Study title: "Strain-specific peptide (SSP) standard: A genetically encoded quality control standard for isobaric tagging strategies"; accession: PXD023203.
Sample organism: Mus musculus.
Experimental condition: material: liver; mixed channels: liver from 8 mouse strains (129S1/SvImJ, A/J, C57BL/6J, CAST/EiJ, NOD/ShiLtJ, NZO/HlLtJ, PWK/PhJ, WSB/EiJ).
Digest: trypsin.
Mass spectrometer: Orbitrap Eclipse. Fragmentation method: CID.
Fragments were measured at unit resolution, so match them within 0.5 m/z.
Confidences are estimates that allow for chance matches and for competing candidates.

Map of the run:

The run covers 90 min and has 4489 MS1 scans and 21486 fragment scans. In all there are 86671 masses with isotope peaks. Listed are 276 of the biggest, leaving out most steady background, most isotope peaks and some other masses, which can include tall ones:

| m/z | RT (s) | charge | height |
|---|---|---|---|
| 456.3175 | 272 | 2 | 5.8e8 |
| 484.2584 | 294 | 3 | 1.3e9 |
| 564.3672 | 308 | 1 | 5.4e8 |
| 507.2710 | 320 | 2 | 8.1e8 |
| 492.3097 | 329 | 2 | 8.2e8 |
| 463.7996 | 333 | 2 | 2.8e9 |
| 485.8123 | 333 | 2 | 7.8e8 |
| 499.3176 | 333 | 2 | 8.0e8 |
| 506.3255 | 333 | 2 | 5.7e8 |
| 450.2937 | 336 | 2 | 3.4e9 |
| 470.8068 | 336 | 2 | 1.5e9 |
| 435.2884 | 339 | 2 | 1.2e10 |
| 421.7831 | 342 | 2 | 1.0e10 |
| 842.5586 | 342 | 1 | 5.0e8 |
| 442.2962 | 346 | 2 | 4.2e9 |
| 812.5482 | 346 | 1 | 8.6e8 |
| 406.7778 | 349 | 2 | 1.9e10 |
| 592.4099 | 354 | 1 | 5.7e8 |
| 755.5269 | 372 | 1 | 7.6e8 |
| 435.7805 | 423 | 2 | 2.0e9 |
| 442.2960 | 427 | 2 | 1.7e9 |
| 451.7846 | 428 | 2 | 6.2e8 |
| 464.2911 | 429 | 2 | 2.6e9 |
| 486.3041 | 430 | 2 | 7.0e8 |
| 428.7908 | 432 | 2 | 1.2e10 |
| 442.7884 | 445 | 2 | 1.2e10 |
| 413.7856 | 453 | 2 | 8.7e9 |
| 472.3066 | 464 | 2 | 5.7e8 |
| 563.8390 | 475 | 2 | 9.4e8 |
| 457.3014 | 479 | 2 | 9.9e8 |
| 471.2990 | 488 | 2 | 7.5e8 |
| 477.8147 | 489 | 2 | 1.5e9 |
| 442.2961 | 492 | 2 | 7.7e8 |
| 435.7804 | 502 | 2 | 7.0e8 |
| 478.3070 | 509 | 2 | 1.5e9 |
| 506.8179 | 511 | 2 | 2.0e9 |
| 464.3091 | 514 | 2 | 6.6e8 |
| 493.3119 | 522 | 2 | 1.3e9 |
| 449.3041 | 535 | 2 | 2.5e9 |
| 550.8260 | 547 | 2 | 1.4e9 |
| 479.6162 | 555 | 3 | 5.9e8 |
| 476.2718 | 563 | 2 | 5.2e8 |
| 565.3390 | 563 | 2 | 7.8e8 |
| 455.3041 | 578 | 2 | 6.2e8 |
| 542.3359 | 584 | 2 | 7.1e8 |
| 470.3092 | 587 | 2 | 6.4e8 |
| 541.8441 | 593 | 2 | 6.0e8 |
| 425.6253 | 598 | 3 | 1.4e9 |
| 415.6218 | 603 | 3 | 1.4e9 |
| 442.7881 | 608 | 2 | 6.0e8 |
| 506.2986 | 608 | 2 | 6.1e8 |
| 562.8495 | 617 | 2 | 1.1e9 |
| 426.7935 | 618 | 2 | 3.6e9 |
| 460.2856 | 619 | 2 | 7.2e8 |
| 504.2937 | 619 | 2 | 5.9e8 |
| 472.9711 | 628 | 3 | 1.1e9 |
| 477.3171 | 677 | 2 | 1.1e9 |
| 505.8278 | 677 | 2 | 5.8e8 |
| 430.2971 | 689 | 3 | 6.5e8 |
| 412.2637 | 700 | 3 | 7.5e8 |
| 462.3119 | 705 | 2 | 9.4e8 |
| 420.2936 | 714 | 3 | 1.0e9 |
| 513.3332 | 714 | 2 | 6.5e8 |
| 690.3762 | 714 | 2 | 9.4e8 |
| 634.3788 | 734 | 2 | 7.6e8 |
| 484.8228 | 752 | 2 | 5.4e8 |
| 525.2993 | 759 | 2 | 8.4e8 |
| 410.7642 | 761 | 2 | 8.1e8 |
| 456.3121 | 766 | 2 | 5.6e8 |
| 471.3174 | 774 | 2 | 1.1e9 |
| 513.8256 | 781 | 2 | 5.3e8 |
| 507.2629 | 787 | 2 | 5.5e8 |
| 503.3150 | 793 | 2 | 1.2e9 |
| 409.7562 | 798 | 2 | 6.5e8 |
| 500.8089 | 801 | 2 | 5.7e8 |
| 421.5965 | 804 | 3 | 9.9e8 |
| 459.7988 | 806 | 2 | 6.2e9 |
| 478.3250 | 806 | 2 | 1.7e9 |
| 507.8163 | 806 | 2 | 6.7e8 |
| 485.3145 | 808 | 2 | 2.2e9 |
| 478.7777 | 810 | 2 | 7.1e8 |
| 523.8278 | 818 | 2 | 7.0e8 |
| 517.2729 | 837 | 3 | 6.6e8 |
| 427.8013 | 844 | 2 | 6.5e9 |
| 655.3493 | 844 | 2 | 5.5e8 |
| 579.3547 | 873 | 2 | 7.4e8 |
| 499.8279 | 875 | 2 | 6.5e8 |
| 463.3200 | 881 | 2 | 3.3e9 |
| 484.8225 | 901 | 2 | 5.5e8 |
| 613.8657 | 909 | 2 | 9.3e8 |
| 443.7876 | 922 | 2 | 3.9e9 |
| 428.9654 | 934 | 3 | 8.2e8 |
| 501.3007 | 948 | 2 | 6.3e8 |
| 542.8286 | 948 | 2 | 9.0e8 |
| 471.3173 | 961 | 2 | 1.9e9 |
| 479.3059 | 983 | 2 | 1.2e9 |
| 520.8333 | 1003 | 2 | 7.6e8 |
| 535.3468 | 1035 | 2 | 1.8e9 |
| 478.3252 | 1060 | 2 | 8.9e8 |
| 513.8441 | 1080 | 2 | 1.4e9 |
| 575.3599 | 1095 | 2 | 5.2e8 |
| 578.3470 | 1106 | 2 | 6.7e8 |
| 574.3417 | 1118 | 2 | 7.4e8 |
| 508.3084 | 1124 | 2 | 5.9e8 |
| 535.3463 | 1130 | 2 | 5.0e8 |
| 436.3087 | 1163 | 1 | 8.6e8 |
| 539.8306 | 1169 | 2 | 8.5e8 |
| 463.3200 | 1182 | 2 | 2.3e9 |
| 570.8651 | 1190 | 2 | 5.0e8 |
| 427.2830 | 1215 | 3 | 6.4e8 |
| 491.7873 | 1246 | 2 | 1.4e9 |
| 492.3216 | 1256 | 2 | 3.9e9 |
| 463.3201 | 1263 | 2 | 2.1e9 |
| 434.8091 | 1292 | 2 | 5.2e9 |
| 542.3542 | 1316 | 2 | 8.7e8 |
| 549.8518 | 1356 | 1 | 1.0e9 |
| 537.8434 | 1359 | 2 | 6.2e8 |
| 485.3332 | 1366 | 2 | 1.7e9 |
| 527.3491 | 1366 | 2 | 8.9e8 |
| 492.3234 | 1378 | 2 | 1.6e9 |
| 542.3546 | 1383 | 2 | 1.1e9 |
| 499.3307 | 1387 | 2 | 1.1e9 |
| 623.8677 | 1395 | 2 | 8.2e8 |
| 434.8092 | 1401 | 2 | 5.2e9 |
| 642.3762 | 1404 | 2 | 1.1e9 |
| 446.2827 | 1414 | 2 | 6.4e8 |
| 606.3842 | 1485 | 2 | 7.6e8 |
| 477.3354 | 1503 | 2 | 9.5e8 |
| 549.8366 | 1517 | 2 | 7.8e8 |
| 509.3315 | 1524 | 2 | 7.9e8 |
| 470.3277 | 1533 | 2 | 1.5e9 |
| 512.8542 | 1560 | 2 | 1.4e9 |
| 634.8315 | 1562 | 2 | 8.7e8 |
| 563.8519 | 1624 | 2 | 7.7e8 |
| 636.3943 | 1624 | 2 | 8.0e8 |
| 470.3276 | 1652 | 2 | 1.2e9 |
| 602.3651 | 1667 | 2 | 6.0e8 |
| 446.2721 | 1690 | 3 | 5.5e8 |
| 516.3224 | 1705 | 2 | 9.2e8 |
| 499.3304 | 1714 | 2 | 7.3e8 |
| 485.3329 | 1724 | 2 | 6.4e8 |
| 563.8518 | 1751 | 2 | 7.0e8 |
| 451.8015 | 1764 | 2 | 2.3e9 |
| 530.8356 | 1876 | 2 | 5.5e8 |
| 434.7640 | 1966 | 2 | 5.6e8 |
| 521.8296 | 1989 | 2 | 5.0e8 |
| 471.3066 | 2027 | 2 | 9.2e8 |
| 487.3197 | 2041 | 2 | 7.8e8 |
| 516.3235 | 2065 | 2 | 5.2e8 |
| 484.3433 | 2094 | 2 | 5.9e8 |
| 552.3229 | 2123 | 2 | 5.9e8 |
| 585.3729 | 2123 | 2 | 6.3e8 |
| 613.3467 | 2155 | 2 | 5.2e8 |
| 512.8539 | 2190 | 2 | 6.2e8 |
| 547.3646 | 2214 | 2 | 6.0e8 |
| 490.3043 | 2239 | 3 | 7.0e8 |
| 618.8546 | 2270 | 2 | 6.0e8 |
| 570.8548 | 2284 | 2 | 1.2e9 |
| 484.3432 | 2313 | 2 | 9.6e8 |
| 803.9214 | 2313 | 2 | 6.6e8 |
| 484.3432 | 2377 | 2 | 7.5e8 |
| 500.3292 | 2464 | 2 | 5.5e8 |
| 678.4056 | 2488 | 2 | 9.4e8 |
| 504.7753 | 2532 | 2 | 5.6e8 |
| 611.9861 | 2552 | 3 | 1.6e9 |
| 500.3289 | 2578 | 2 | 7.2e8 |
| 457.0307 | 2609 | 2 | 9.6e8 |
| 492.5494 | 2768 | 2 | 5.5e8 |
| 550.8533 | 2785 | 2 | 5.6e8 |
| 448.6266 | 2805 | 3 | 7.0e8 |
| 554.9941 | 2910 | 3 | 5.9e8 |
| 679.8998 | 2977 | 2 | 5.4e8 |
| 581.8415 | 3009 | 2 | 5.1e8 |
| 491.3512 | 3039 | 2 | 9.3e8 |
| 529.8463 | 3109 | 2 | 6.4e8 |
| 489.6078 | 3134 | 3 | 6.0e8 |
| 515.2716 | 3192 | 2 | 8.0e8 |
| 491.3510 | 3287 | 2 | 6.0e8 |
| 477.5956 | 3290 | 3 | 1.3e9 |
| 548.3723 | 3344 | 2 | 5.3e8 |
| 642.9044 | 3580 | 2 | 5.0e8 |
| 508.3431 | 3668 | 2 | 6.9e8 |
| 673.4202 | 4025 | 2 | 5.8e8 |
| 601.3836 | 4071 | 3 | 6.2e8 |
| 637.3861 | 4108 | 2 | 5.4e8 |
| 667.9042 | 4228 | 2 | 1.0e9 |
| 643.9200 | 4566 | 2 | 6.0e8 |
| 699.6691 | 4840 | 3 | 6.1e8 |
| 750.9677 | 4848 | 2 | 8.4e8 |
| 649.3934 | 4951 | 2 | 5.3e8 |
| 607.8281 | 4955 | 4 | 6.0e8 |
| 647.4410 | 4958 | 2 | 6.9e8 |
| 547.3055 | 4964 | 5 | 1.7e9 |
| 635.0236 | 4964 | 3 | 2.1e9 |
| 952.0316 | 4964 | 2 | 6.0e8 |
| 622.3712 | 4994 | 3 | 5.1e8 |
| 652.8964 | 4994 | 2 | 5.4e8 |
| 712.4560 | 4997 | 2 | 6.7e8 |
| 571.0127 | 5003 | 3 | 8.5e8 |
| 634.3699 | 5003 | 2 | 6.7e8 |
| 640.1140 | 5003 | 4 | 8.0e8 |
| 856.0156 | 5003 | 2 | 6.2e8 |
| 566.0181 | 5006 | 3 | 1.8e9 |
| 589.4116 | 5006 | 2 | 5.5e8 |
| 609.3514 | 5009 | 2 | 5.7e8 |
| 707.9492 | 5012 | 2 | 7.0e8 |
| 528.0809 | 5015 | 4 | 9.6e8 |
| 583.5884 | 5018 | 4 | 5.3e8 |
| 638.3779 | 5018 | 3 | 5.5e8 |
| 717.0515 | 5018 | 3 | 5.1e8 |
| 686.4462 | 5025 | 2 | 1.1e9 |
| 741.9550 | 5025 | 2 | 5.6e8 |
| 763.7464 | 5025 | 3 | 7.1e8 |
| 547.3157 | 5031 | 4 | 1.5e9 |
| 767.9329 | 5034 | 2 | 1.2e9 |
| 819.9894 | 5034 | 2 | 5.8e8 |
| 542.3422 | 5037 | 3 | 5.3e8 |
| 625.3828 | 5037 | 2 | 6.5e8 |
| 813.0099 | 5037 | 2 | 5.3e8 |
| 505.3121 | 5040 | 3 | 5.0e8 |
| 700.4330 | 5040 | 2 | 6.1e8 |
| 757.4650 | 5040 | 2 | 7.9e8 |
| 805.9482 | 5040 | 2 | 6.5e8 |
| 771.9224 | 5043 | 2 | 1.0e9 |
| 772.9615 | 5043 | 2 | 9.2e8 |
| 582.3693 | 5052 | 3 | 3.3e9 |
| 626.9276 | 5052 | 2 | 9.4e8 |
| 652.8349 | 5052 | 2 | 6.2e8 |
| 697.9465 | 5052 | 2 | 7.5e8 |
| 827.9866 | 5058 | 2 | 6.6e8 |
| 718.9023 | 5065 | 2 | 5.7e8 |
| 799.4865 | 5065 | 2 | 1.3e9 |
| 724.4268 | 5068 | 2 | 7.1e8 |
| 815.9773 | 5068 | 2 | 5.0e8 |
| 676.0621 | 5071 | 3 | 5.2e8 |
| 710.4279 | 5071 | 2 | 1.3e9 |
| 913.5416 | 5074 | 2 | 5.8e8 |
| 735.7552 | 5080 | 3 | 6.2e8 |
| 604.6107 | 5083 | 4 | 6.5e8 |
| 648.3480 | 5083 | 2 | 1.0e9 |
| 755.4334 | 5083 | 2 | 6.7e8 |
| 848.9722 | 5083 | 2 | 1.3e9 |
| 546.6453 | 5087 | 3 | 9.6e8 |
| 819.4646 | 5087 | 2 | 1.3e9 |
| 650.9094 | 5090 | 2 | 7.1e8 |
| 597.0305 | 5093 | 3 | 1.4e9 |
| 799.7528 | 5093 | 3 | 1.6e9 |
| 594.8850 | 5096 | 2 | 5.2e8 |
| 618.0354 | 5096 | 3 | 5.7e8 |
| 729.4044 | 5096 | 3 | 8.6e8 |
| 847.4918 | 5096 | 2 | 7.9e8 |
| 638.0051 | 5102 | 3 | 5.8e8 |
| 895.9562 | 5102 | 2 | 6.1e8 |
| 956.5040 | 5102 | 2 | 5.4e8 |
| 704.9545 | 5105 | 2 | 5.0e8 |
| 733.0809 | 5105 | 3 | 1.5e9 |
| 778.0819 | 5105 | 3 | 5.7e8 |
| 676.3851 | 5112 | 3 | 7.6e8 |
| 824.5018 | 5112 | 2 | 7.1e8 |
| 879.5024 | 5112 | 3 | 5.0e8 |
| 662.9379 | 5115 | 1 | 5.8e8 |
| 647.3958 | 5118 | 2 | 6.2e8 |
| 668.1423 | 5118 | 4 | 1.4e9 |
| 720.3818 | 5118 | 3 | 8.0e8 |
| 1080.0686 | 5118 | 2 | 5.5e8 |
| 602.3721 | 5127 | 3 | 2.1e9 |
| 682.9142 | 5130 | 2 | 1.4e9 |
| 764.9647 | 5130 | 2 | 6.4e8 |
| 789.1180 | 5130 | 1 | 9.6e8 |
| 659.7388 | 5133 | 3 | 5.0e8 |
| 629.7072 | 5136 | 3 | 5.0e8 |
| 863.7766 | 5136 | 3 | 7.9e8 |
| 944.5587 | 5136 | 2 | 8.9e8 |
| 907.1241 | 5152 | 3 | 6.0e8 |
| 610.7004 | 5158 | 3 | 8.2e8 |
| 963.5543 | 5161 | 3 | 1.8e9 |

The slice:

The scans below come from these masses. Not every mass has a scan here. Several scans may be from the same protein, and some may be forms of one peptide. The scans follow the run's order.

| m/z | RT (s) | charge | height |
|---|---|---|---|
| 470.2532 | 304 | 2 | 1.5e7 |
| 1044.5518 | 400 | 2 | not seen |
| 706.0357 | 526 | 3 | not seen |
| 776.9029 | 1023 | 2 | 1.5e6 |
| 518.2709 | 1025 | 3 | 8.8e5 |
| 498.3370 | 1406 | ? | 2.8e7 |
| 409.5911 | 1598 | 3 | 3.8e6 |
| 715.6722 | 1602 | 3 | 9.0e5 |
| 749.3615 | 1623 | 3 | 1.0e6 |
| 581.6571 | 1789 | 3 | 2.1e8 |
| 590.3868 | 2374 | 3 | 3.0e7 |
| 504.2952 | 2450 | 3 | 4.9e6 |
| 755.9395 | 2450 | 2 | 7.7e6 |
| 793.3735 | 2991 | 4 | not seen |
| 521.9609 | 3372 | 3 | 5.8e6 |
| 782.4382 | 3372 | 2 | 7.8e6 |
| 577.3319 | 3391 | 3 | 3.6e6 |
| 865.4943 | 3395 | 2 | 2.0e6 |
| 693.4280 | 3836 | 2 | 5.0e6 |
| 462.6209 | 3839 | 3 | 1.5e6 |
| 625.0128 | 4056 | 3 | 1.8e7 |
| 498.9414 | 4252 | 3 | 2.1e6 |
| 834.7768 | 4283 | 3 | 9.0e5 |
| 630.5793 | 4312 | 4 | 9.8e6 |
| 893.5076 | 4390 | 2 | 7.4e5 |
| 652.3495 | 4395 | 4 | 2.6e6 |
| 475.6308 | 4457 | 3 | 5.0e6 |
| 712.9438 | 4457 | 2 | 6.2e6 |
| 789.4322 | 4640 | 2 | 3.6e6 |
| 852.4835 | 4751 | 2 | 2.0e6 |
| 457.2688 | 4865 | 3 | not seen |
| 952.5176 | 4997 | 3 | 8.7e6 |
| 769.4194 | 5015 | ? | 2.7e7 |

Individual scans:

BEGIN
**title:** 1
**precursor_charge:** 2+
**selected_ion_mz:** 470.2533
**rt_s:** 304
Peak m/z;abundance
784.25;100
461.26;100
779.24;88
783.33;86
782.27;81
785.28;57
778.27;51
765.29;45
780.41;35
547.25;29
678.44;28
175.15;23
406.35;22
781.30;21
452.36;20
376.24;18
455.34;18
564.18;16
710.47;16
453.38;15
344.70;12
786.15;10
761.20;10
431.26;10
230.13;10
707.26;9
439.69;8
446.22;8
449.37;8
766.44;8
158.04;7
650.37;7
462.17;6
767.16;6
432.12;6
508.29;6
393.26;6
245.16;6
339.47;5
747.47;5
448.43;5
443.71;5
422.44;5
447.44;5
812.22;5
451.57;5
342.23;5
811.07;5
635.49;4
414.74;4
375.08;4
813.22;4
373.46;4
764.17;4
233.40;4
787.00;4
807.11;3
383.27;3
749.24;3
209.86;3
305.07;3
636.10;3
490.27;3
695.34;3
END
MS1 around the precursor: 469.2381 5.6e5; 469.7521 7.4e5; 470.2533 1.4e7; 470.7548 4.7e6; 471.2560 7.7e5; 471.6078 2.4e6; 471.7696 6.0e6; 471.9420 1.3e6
Likeliest peptide: no peptide assigned

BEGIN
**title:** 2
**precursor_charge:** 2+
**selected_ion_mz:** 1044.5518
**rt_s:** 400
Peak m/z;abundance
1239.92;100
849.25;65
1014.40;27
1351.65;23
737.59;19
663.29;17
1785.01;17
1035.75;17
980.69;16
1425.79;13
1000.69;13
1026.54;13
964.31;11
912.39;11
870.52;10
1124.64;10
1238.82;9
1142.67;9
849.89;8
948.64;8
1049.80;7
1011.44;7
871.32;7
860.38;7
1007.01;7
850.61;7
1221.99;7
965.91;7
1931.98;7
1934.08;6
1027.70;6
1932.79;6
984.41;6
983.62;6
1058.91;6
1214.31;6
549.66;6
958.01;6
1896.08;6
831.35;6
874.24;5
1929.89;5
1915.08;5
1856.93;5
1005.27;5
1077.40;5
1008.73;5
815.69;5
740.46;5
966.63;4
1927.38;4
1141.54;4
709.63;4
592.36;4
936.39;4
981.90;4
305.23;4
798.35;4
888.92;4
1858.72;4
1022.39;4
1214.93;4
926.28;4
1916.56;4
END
Likeliest peptide: [+304.2071]-K[+304.2071]HHLDGETEEER
Confidence: confident
Identified fragments:
663.29 y5
709.63 a1
737.59 b1
831.35 y7-H2O
849.25 y7
948.64 b11-H2O 2+
964.31 y8
983.62 a3
1011.44 b3
1035.75 parent-H2O 2+
1077.40 y9
1124.64 b4
1239.92 b5
1351.65 y11
1425.79 b7
1785.01 b10
1896.08 b11-H2O

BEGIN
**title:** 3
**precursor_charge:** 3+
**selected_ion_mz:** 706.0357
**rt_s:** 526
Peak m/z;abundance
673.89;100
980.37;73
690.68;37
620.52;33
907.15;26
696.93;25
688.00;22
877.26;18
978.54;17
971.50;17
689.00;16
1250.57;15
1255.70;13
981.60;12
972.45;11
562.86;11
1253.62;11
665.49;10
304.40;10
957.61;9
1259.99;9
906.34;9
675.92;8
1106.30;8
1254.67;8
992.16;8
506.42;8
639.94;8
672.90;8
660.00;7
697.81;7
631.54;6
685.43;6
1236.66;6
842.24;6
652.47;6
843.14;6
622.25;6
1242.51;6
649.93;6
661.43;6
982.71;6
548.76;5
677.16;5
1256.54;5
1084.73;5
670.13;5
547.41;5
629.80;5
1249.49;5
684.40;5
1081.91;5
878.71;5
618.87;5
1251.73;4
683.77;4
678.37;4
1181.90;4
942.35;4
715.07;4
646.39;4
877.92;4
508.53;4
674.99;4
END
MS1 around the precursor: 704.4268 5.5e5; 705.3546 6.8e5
Likeliest peptide: [+304.2071]-K[+304.2071]HHLDGET[+27.9949]EEER
Confidence: leaning
Identified fragments:
304.40 y2
506.42 b3 2+
562.86 b4 2+
620.52 b5 2+
690.68 y11 2+
877.26 y7
907.15 b10 2+
971.50 b11 2+
992.16 y8
1242.51 y10

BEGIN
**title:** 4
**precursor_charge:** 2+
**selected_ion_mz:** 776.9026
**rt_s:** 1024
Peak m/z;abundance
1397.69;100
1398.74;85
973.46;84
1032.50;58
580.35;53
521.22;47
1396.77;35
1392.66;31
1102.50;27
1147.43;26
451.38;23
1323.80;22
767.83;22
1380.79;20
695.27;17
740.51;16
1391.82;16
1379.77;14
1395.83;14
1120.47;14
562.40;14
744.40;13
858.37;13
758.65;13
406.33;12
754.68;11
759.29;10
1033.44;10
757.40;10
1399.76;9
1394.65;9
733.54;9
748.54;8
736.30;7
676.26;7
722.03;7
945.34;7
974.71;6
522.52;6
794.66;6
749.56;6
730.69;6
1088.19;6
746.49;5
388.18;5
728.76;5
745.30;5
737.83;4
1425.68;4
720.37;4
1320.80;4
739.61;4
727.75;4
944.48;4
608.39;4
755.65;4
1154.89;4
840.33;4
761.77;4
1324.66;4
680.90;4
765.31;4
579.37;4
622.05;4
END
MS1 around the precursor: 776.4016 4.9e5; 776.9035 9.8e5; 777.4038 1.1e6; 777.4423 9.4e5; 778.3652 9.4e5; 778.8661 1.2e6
Likeliest peptide: [+304.2071]-TDSSYDEK[+304.2071]
Confidence: confident
Identified fragments:
406.33 b1
451.38 y1
521.22 b2
562.40 y2-H2O
580.35 y2
608.39 b3
695.27 b4 or y3
767.83 parent-H2O 2+
858.37 b5 or y4
973.46 b6
1032.50 y6
1033.44 y6 M+1
1102.50 b7
1147.43 y7

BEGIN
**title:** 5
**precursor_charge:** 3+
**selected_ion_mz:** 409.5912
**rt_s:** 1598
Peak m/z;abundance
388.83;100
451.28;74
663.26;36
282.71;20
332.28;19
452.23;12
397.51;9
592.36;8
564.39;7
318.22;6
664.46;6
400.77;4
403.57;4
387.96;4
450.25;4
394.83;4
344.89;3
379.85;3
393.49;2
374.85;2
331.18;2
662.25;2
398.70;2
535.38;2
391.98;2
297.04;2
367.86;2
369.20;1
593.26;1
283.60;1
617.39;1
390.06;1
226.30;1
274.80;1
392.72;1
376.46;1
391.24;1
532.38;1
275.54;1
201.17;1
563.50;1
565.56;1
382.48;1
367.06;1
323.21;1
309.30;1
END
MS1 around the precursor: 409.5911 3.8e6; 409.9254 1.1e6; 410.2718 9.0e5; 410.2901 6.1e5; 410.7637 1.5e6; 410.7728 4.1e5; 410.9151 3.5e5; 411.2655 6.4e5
Likeliest peptide: [+304.2071]-FLVIFQR
Confidence: doubtful
Identified fragments:
450.25 y3

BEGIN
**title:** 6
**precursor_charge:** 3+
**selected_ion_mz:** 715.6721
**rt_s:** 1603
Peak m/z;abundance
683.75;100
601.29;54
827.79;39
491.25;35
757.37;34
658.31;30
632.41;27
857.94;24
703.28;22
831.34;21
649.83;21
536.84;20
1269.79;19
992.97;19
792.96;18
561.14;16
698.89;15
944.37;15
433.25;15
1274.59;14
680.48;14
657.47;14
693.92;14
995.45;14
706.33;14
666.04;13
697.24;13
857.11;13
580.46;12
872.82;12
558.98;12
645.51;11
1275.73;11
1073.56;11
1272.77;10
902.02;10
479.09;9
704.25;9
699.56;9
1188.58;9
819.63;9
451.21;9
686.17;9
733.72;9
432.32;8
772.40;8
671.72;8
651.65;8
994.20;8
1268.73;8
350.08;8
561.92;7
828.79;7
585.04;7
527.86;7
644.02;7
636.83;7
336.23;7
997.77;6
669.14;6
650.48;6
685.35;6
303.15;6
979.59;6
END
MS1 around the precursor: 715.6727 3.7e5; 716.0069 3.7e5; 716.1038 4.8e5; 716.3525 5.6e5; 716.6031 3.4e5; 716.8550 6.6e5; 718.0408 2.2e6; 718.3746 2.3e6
Likeliest peptide: [+304.2071]-ADAHEEDELQAAEEQR
Confidence: confident
Identified fragments:
303.15 y2
350.08 b4 2+
432.32 y3
479.09 b6 2+
491.25 b2
536.84 b7 2+
561.14 y4
601.29 b8 2+
632.41 y5
650.48 y11-H2O 2+
658.31 b9 2+
685.35 y6-H2O
686.17 y6-NH3
703.28 y6
704.25 y6 M+1
757.37 b11 2+
792.96 b12 2+
827.79 y14 2+
831.34 y7
944.37 y8
1073.56 y9
1188.58 y10

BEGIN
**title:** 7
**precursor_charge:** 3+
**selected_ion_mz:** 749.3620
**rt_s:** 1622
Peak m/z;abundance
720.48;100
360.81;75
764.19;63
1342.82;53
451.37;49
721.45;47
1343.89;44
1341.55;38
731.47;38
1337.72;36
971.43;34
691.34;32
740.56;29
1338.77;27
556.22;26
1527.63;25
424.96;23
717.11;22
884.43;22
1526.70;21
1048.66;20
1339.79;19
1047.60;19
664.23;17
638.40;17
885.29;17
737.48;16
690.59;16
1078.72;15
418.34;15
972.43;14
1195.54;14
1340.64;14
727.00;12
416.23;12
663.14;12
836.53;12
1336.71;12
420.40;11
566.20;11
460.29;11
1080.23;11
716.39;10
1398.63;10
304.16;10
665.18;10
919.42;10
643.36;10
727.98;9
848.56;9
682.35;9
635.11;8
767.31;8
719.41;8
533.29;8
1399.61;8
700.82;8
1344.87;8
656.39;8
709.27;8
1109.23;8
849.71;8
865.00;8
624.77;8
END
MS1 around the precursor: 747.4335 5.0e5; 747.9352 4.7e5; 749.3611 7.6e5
Likeliest peptide: [+304.2071]-EDGDYSPN[+0.9840]GSAQPGDK[+304.2071]
Confidence: fairly confident
Identified fragments:
360.81 y4 2+
424.96 y5 2+
451.37 y1
460.29 y6 2+
638.40 y10 2+
664.23 b10 2+
720.48 y4
764.19 b12 2+
848.56 y5
884.43 b5
919.42 y6
971.43 b6
972.43 b6 M+1
1398.63 b11
1399.61 b11 M+1
1526.70 b12
1527.63 b12 M+1

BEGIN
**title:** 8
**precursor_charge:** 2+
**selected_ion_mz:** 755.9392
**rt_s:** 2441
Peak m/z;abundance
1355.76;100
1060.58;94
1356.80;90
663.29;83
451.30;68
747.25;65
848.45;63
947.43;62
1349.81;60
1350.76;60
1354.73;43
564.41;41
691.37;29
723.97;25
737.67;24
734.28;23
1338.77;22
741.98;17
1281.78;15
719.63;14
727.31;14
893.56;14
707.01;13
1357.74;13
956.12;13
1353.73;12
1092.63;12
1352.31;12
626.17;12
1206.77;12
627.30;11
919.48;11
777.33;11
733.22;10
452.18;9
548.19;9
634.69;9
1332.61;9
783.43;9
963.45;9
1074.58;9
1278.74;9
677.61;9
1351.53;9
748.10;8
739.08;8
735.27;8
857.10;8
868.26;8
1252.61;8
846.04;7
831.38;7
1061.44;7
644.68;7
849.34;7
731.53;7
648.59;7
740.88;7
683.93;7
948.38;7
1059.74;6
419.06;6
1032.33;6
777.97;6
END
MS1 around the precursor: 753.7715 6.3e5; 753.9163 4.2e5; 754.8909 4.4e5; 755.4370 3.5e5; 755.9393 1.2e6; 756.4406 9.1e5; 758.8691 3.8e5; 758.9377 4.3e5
Likeliest peptide: [+304.2071]-NEDNGIIK[+304.2071]
Confidence: confident
Identified fragments:
451.30 y1
452.18 y1 M+1
548.19 b2
564.41 y2
663.29 b3
747.25 parent-H2O 2+
777.33 b4
848.45 y5
849.34 y5 M+1
919.48 a6
947.43 b6
948.38 b6 M+1
963.45 y6
1060.58 b7
1061.44 b7 M+1
1074.58 y7-H2O
1092.63 y7

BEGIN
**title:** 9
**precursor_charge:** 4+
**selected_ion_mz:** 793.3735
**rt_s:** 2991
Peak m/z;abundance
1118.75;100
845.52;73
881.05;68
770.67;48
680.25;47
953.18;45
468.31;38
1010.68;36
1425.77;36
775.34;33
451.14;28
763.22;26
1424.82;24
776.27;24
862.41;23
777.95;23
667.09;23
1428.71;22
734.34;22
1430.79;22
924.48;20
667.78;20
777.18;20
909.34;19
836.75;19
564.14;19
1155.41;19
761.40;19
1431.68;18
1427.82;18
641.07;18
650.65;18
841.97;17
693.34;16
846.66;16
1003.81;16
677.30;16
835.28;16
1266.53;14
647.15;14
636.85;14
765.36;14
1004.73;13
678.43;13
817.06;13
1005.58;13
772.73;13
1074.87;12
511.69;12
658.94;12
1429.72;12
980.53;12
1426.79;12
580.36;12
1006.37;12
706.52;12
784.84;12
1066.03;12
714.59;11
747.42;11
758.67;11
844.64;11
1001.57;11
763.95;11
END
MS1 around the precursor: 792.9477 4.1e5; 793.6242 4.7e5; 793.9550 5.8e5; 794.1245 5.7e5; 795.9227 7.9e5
Likeliest peptide: [+304.2071]-PSGTSQC[+57.0215]EDGSAGGFQHLDMHSEK[+304.2071]
Confidence: confident
Identified fragments:
451.14 y1
468.31 y5 2+
564.14 y12 3+
580.36 y2
647.15 b4
734.34 b5
770.67 y18 3+
817.06 y11 2+
845.52 y12 2+
862.41 b6
881.05 y13 2+
924.48 y14 2+
953.18 y15 2+
1010.68 y16 2+
1074.87 y17 2+
1118.75 b19 2+
1155.41 y18 2+
1266.53 b9
1428.71 y9
1429.72 y9 M+1

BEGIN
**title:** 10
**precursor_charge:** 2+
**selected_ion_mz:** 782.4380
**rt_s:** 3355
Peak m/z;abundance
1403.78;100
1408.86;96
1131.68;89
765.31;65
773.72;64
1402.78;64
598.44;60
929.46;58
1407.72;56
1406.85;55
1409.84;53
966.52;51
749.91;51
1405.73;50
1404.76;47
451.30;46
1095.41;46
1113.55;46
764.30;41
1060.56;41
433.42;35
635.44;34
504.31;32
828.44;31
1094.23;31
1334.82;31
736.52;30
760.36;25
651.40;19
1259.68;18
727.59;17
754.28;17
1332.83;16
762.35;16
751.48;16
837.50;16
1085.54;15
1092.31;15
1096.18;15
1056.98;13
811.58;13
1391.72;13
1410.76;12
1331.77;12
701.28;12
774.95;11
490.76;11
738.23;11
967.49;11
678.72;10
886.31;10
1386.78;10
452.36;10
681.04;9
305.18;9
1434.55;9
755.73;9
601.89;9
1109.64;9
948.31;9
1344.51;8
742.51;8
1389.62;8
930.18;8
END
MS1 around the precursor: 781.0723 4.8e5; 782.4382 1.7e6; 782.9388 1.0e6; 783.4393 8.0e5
Likeliest peptide: [+304.2071]-QAMTTEFK[+304.2071]
Confidence: confident
Identified fragments:
433.42 b1 or y1-H2O
451.30 y1
452.36 y1 M+1
504.31 b2
598.44 y2
635.44 b3
727.59 y3
736.52 b4
773.72 parent-H2O 2+
828.44 y4
837.50 b5
929.46 y5
966.52 b6
967.49 b6 M+1
1060.56 y6
1085.54 a7
1113.55 b7
1131.68 y7

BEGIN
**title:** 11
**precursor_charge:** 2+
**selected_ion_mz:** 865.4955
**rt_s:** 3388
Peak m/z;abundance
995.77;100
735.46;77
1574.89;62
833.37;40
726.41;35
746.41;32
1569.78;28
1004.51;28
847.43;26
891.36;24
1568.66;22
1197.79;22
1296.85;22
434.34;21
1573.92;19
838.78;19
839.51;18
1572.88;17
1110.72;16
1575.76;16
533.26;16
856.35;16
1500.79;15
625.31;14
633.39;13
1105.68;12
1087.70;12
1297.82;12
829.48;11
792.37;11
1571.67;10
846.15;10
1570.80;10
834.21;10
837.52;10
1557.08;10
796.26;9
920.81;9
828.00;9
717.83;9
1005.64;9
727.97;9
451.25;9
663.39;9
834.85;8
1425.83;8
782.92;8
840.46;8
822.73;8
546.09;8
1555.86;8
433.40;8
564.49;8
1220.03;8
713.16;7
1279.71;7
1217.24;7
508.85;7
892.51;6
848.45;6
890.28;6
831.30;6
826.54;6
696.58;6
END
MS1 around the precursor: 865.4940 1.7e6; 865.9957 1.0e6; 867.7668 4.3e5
Likeliest peptide: [+304.2071]-EVSDGVLTSSK[+304.2071]
Confidence: confident
Identified fragments:
433.40 y1-H2O
434.34 b1
451.25 y1
533.26 b2
625.31 y3
726.41 y4
735.46 b4
792.37 b5
839.51 y5
840.46 y5 M+1
856.35 parent-H2O 2+
891.36 b6
892.51 b6 M+1
995.77 y7
1004.51 b7
1005.64 b7 M+1
1087.70 b8-H2O
1105.68 b8
1110.72 y8
1197.79 y9
1296.85 y10
1297.82 y10 M+1

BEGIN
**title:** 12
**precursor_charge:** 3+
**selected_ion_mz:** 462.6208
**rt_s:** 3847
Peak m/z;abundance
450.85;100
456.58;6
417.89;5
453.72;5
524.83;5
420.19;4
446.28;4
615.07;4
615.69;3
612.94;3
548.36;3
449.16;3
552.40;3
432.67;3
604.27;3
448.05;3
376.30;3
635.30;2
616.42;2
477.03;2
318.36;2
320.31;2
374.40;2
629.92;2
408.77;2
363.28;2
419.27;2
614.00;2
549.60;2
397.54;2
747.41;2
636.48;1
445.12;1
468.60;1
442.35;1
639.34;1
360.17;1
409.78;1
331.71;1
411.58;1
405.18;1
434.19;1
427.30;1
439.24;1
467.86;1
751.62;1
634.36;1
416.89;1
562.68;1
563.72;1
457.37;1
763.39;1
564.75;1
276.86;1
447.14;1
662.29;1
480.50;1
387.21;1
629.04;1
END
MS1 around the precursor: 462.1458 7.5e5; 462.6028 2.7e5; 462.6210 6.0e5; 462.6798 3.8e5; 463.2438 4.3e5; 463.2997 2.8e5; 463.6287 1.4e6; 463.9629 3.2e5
Likeliest peptide: [+304.2071]-LESLSTK[+304.2071]
Confidence: fairly confident
Identified fragments:
420.19 y5 2+
450.85 y1

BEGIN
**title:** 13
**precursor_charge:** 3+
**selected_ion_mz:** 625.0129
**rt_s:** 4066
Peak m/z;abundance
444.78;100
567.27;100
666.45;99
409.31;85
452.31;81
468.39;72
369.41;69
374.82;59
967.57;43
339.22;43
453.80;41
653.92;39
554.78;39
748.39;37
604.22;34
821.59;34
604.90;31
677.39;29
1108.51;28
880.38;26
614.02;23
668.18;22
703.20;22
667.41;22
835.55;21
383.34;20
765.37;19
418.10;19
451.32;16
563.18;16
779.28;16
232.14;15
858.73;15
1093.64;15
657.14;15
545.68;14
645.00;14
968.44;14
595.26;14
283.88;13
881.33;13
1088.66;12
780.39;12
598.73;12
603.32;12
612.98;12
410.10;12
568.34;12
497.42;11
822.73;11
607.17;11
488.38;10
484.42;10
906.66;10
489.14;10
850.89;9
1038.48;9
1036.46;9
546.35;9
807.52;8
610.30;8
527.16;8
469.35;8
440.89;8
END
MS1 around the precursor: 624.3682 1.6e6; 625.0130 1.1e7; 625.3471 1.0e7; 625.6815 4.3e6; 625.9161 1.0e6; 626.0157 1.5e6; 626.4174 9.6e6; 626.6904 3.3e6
Likeliest peptide: [+304.2071]-FPQASASDVVVVHGR
Confidence: confident
Identified fragments:
232.14 y2
369.41 y3
383.34 y7 2+
440.89 y8 2+
451.32 y4-NH3
452.31 b1
468.39 y4
469.35 y4 M+1
484.42 y9 2+
488.38 b7-H2O 2+
497.42 b7 2+
554.78 b8 2+
563.18 y11 2+
567.27 y5
568.34 y5 M+1
598.73 y12 2+
604.22 b9 2+
645.00 b10-H2O 2+
653.92 b10 2+
666.45 y6
667.41 y6 M+1
677.39 b3
748.39 b4
765.37 y7
807.52 a5
821.59 b13 2+
835.55 b5
880.38 y8
881.33 y8 M+1
906.66 b6
967.57 y9
968.44 y9 M+1
1038.48 y10
1108.51 b8

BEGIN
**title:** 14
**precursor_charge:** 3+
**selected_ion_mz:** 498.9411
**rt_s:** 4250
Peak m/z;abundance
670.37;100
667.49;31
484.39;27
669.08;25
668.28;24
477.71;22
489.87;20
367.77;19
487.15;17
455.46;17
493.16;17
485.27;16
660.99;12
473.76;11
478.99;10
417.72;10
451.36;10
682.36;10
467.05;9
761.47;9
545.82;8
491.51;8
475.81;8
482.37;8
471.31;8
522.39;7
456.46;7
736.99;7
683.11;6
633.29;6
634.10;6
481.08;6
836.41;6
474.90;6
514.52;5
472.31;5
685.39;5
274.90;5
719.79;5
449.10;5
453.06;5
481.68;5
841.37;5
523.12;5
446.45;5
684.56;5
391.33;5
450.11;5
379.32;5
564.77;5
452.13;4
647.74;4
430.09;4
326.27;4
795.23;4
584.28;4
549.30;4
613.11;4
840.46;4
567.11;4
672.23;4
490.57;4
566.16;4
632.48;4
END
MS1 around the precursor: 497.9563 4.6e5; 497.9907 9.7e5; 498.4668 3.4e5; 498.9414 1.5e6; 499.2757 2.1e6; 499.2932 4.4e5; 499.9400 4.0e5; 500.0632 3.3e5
Likeliest peptide: no confident match

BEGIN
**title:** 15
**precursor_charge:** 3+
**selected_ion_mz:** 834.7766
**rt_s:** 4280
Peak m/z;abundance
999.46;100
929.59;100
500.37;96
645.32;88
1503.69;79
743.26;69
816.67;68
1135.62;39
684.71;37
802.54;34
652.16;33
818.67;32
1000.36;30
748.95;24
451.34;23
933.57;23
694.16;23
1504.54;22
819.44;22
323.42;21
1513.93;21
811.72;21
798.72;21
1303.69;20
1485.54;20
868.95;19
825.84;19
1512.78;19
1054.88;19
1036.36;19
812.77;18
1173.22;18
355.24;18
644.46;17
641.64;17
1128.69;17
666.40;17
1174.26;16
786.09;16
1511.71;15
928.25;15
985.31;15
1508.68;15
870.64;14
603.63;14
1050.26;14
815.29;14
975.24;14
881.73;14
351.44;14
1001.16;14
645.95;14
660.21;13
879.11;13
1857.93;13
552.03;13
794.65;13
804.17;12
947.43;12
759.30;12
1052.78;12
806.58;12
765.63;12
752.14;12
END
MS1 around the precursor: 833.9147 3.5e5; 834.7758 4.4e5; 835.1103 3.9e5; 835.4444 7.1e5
Likeliest peptide: [+304.2071]-SAT[+79.9663]PPPAEPASLPQEPPK[+304.2071]
Confidence: doubtful
Could also be: [+304.2071]-S[+79.9663]ATPPPAEPASLPQEPPK[+304.2071] (doubtful)
Identified fragments for the leading candidate:
323.42 y3 2+
451.34 y1
500.37 y6 2+
603.63 b10-H3PO4 2+
644.46 b3
645.32 y3
652.16 b10 2+
684.71 y10 2+
743.26 b12-H2O 2+
748.95 y11 2+
752.14 b13-H3PO4 2+
802.54 parent-H3PO4 3+
881.73 y14 2+
929.59 b15 2+
999.46 y6
1000.36 y6 M+1
1135.62 b8
1303.69 b10
1503.69 b12
1504.54 b12 M+1
1857.93 b15

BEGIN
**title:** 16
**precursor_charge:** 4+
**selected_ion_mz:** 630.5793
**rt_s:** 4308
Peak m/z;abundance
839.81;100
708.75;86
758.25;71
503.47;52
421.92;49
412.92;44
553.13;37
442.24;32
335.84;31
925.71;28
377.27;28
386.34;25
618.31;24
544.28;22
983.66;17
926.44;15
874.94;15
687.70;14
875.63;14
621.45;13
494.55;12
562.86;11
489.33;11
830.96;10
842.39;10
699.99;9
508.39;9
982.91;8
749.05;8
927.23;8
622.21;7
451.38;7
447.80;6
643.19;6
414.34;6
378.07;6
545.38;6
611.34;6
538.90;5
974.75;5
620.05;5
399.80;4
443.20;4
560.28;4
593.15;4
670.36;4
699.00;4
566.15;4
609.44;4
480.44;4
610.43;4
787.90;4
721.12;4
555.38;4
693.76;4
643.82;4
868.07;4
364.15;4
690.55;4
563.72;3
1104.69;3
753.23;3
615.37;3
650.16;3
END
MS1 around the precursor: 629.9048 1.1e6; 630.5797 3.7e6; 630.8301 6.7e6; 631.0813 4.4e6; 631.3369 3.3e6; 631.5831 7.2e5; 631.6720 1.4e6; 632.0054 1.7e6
Likeliest peptide: [+304.2071]-HIDTAYVYQTENHVGQAIR
Confidence: confident
Identified fragments:
335.84 b3 2+
386.34 b4 2+
414.34 a1
421.92 b5 2+
442.24 b1
443.20 b1 M+1
503.47 b6 2+
544.28 y5
545.38 y5 M+1
553.13 b7 2+
555.38 b2
562.86 y10 2+
618.31 y11-NH3 2+ or y11-H2O 2+
670.36 b3
708.75 y12 2+
749.05 b10 2+ or y13-H2O 2+
758.25 y13 2+
839.81 y14 2+
842.39 b5
874.94 y15 2+
925.71 y16 2+
982.91 y17 2+
1104.69 b7

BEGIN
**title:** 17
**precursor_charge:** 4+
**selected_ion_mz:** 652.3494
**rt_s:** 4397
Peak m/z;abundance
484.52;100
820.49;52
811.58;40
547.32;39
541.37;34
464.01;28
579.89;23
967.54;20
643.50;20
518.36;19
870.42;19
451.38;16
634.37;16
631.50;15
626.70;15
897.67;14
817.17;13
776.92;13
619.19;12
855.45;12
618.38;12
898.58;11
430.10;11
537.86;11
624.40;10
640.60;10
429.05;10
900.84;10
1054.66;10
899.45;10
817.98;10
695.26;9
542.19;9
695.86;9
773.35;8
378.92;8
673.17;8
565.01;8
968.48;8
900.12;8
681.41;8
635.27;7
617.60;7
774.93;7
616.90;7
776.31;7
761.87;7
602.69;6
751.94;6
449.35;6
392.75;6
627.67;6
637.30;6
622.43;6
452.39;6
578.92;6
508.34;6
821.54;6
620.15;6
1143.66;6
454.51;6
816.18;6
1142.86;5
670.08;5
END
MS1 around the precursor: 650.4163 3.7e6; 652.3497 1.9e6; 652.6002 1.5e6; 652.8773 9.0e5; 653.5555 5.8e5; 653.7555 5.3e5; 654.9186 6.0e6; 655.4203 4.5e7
Likeliest peptide: [+304.2071]-LNDHLANVAHYSPPATNLQAR
Confidence: confident
Identified fragments:
392.75 b4 2+
449.35 b5 2+
484.52 y9 2+
547.32 y15 3+ or b12 3+
579.89 b13 3+
695.26 b10 2+
773.35 y7
776.92 b11 2+
811.58 b20 3+ or b12-H2O 2+
855.45 y16 2+
870.42 y8
897.67 b5
967.54 y9
1054.66 y10

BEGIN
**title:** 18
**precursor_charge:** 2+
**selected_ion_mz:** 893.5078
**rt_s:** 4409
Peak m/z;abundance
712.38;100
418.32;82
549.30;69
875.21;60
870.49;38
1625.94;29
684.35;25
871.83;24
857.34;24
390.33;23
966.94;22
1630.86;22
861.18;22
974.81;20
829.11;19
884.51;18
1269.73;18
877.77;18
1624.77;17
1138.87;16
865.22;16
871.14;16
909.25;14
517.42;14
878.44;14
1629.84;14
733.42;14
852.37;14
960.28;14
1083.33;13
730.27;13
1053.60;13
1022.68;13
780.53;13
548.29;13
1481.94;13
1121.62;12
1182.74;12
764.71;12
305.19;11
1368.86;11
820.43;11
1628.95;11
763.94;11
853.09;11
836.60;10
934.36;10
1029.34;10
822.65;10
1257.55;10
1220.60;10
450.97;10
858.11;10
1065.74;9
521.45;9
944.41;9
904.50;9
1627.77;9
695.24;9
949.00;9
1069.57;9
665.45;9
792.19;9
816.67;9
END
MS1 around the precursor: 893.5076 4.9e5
Likeliest peptide: [+304.2071]-LVSESSDVVS[+27.9949]K[+304.2071]
Confidence: fairly confident
Identified fragments:
390.33 a1
418.32 b1
517.42 b2
549.30 y2-NH3
665.45 y3
733.42 b4
764.71 y4
820.43 b5
884.51 parent-H2O 2+
1022.68 b7
1053.60 y7
1121.62 b8
1182.74 y8
1220.60 b9
1269.73 y9
1368.86 y10

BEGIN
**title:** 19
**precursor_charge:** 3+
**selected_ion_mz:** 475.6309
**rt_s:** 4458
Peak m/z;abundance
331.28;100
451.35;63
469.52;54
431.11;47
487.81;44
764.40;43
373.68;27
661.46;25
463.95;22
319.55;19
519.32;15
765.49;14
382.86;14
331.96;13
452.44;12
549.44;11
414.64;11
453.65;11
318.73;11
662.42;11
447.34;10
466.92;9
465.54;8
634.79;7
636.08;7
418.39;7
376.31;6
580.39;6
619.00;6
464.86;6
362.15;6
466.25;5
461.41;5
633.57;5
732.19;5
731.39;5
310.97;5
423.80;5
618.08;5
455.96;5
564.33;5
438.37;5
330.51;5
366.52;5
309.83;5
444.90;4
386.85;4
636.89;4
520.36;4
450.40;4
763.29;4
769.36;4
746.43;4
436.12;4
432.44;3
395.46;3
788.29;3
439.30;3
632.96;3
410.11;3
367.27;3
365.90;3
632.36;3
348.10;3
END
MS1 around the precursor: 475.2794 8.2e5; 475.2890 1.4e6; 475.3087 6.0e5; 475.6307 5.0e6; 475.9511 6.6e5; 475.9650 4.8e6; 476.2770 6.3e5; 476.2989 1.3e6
Likeliest peptide: [+304.2071]-MLSQPLK[+304.2071]
Confidence: confident
Identified fragments:
318.73 b3 2+
331.28 y3 2+
373.68 b4-H2O 2+
382.86 b4 2+
431.11 b5 2+
451.35 y1
452.44 y1 M+1
469.52 parent-H2O 3+
487.81 b6 2+
549.44 b2
564.33 y2
661.46 y3
662.42 y3 M+1
764.40 b4
765.49 b4 M+1

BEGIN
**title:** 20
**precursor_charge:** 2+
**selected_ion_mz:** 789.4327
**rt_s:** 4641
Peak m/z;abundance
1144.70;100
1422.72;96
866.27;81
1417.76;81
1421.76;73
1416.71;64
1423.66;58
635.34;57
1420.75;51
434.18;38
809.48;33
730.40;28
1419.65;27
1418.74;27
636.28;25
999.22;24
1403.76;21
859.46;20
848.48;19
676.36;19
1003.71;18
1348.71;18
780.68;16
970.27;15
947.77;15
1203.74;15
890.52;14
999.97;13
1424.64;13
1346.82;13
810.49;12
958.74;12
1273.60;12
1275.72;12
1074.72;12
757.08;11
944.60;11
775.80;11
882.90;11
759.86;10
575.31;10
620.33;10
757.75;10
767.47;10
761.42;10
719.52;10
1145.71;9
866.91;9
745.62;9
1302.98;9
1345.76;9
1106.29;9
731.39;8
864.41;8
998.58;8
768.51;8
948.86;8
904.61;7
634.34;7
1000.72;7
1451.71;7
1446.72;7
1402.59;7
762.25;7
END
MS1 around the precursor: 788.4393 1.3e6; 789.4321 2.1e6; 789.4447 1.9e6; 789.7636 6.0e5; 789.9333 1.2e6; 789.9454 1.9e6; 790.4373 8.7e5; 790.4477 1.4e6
Likeliest peptide: [+304.2071]-EWVEVSQLQR
Confidence: confident
Identified fragments:
434.18 b1
620.33 b2
719.52 b3
730.40 y6
731.39 y6 M+1
780.68 parent-H2O 2+
848.48 b4
859.46 y7
1144.70 y9
1145.71 y9 M+1
1275.72 b8
1403.76 b9

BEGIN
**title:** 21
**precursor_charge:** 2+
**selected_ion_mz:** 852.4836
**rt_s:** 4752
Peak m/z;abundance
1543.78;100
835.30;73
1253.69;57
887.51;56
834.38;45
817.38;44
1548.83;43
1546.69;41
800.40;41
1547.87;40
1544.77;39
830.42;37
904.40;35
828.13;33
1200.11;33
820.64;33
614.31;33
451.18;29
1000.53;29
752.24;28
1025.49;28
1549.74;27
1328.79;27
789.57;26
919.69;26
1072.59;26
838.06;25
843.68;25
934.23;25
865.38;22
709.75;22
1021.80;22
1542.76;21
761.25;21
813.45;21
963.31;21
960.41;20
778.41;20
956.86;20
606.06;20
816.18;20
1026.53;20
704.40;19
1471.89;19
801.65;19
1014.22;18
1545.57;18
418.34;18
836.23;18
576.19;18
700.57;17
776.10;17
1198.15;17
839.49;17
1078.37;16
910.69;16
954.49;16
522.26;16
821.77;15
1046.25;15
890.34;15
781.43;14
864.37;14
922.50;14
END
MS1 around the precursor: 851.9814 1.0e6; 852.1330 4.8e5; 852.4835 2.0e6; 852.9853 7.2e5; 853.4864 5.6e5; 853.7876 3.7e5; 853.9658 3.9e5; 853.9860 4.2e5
Likeliest peptide: [+304.2071]-AAEQISWYK[+304.2071]
Confidence: confident
Identified fragments:
451.18 y1
576.19 b3
614.31 y2
704.40 b4
800.40 y3
817.38 b5
843.68 parent-H2O 2+
887.51 y4
904.40 b6
1000.53 y5
1072.59 b7-H2O
1253.69 b8
1328.79 y8

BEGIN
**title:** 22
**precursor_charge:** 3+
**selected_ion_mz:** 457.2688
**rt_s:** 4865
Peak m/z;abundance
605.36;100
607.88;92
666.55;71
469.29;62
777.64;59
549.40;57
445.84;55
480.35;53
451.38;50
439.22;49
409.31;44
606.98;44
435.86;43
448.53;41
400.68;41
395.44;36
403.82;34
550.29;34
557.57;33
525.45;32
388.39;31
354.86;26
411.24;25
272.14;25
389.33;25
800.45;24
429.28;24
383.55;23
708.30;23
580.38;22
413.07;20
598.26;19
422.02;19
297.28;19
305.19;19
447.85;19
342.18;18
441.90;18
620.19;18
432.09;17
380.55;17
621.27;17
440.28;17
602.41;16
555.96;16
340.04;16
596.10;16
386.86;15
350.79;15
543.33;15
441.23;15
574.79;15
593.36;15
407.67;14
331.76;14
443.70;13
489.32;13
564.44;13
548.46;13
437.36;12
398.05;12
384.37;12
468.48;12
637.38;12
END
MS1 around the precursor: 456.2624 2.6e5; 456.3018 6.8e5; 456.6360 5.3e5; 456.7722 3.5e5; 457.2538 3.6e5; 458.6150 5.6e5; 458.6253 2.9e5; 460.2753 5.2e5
Likeliest peptide: [+304.2071]-PFLDLAHPR
Confidence: confident
Identified fragments:
272.14 y2
297.28 y5 2+
354.86 y6 2+
409.31 y3
411.24 y7 2+
445.84 b5 2+
451.38 parent-H2O 3+
480.35 y4
549.40 b2
593.36 y5

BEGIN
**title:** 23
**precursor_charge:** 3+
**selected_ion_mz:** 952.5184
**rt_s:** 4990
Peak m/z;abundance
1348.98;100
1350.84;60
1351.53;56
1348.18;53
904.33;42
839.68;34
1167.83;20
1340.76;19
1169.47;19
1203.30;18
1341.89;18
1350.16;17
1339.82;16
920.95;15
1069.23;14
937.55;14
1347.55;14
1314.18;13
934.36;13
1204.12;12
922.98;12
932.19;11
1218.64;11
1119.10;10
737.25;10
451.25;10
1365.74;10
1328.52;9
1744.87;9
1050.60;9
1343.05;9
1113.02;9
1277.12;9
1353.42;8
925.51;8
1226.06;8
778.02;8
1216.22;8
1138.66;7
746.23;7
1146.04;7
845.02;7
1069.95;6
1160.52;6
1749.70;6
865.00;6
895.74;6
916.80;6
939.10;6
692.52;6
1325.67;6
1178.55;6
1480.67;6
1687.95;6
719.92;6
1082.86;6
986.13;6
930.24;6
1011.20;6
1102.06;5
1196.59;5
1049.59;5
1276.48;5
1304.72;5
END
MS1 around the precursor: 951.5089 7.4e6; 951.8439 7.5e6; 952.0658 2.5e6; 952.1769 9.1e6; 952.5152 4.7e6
Likeliest peptide: [+304.2071]-TITVSQDEGVRPS[+27.9949]TTMQGLAK[+304.2071]
Confidence: doubtful
Could also be: [+304.2071]-TITVSQDEGVRPSTT[+27.9949]MQGLAK[+304.2071] (doubtful); [+304.2071]-TITVSQDEGVRPST[+27.9949]TMQGLAK[+304.2071] (doubtful)
Identified fragments for the leading candidate:
451.25 y1
692.52 y4
737.25 b11-H2O 2+ or b11-NH3 2+
839.68 y13 2+
904.33 y14 2+
1049.59 b7
1069.23 y17 2+
1082.86 b17 2+
1102.06 b18-H2O 2+
1167.83 b19 2+
1169.47 y19 2+
1178.55 b8
1203.30 b20 2+
1218.64 b9-NH3
1365.74 y10

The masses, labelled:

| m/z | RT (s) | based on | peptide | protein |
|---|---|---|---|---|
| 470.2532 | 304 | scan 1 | unknown | - |
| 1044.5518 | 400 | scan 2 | [+304.2071]-K[+304.2071]HHLDGETEEER | Gstm1 |
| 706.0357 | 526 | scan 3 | [+304.2071]-K[+304.2071]HHLDGET[+27.9949]EEER (uncertain) | Gstm1, if the peptide is right |
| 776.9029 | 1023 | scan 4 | [+304.2071]-TDSSYDEK[+304.2071] | Gstm1 |
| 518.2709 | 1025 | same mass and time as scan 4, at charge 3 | [+304.2071]-TDSSYDEK[+304.2071] | Gstm1 |
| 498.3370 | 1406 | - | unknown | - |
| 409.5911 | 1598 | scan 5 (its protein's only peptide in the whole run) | [+304.2071]-FLVIFQR (only a guess) | Ncbp1, if the peptide is right (rests on one peptide) |
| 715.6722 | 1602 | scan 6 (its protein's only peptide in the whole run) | [+304.2071]-ADAHEEDELQAAEEQR | Ccdc93 (rests on one peptide) |
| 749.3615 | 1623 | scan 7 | [+304.2071]-EDGDYSPN[+0.9840]GSAQPGDK[+304.2071] | Dhtkd1 |
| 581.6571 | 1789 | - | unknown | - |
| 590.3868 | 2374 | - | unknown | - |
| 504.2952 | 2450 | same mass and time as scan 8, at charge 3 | [+304.2071]-NEDNGIIK[+304.2071] | Rpl4 |
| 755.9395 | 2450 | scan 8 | [+304.2071]-NEDNGIIK[+304.2071] | Rpl4 |
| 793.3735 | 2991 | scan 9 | [+304.2071]-PSGTSQC[+57.0215]EDGSAGGFQHLDMHSEK[+304.2071] | Cbs |
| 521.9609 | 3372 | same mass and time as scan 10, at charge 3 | [+304.2071]-QAMTTEFK[+304.2071] | Shmt1 |
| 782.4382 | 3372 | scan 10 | [+304.2071]-QAMTTEFK[+304.2071] | Shmt1 |
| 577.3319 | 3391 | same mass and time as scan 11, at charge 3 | [+304.2071]-EVSDGVLTSSK[+304.2071] | Plin2 |
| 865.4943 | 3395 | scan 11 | [+304.2071]-EVSDGVLTSSK[+304.2071] | Plin2 |
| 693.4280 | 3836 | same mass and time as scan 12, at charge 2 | [+304.2071]-LESLSTK[+304.2071] | Plin2 |
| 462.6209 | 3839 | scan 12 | [+304.2071]-LESLSTK[+304.2071] | Plin2 |
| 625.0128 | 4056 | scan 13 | [+304.2071]-FPQASASDVVVVHGR | Acaa1a |
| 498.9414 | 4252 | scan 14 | unknown | - |
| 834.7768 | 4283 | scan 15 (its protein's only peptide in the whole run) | [+304.2071]-SAT[+79.9663]PPPAEPASLPQEPPK[+304.2071] (only a guess) | G3bp2, if the peptide is right (rests on one peptide) |
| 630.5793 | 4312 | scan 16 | [+304.2071]-HIDTAYVYQTENHVGQAIR | Akr1c19 |
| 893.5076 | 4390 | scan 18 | [+304.2071]-LVSESSDVVS[+27.9949]K[+304.2071] | Krt8 (or a close relative) |
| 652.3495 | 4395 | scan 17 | [+304.2071]-LNDHLANVAHYSPPATNLQAR | Dhtkd1 |
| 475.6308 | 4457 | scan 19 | [+304.2071]-MLSQPLK[+304.2071] | Shmt1 |
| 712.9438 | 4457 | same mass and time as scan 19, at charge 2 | [+304.2071]-MLSQPLK[+304.2071] | Shmt1 |
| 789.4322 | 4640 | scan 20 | [+304.2071]-EWVEVSQLQR | Cyp8b1 |
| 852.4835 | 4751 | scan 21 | [+304.2071]-AAEQISWYK[+304.2071] | Acss3 |
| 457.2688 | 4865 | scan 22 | [+304.2071]-PFLDLAHPR | Abcd3 |
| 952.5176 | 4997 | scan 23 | [+304.2071]-TITVSQDEGVRPS[+27.9949]TTMQGLAK[+304.2071] (only a guess) | Acaa1a (or a close relative), if the peptide is right |
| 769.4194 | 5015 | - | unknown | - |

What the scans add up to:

- Scans 2 and 4: 2 peptides of Glutathione S-transferase Mu 1 (Gstm1, P10649). These scans cover residues 24-31 and 83-94 of its 218 residues. Scan 3 may belong here too.
- Scans 7 and 17: 2 peptides of 2-oxoadipate dehydrogenase complex component E1 (Dhtkd1, A2ATU0). These scans cover residues 310-325 and 489-509 of its 921 residues.
- Scans 10 and 19: 2 peptides of Serine hydroxymethyltransferase, cytosolic (Shmt1, P50431). These scans cover residues 15-21 and 312-319 of its 478 residues.
- Scans 11 and 12: 2 peptides of Perilipin-2 (Plin2, P43883). These scans cover residues 218-224 and 363-373 of its 425 residues.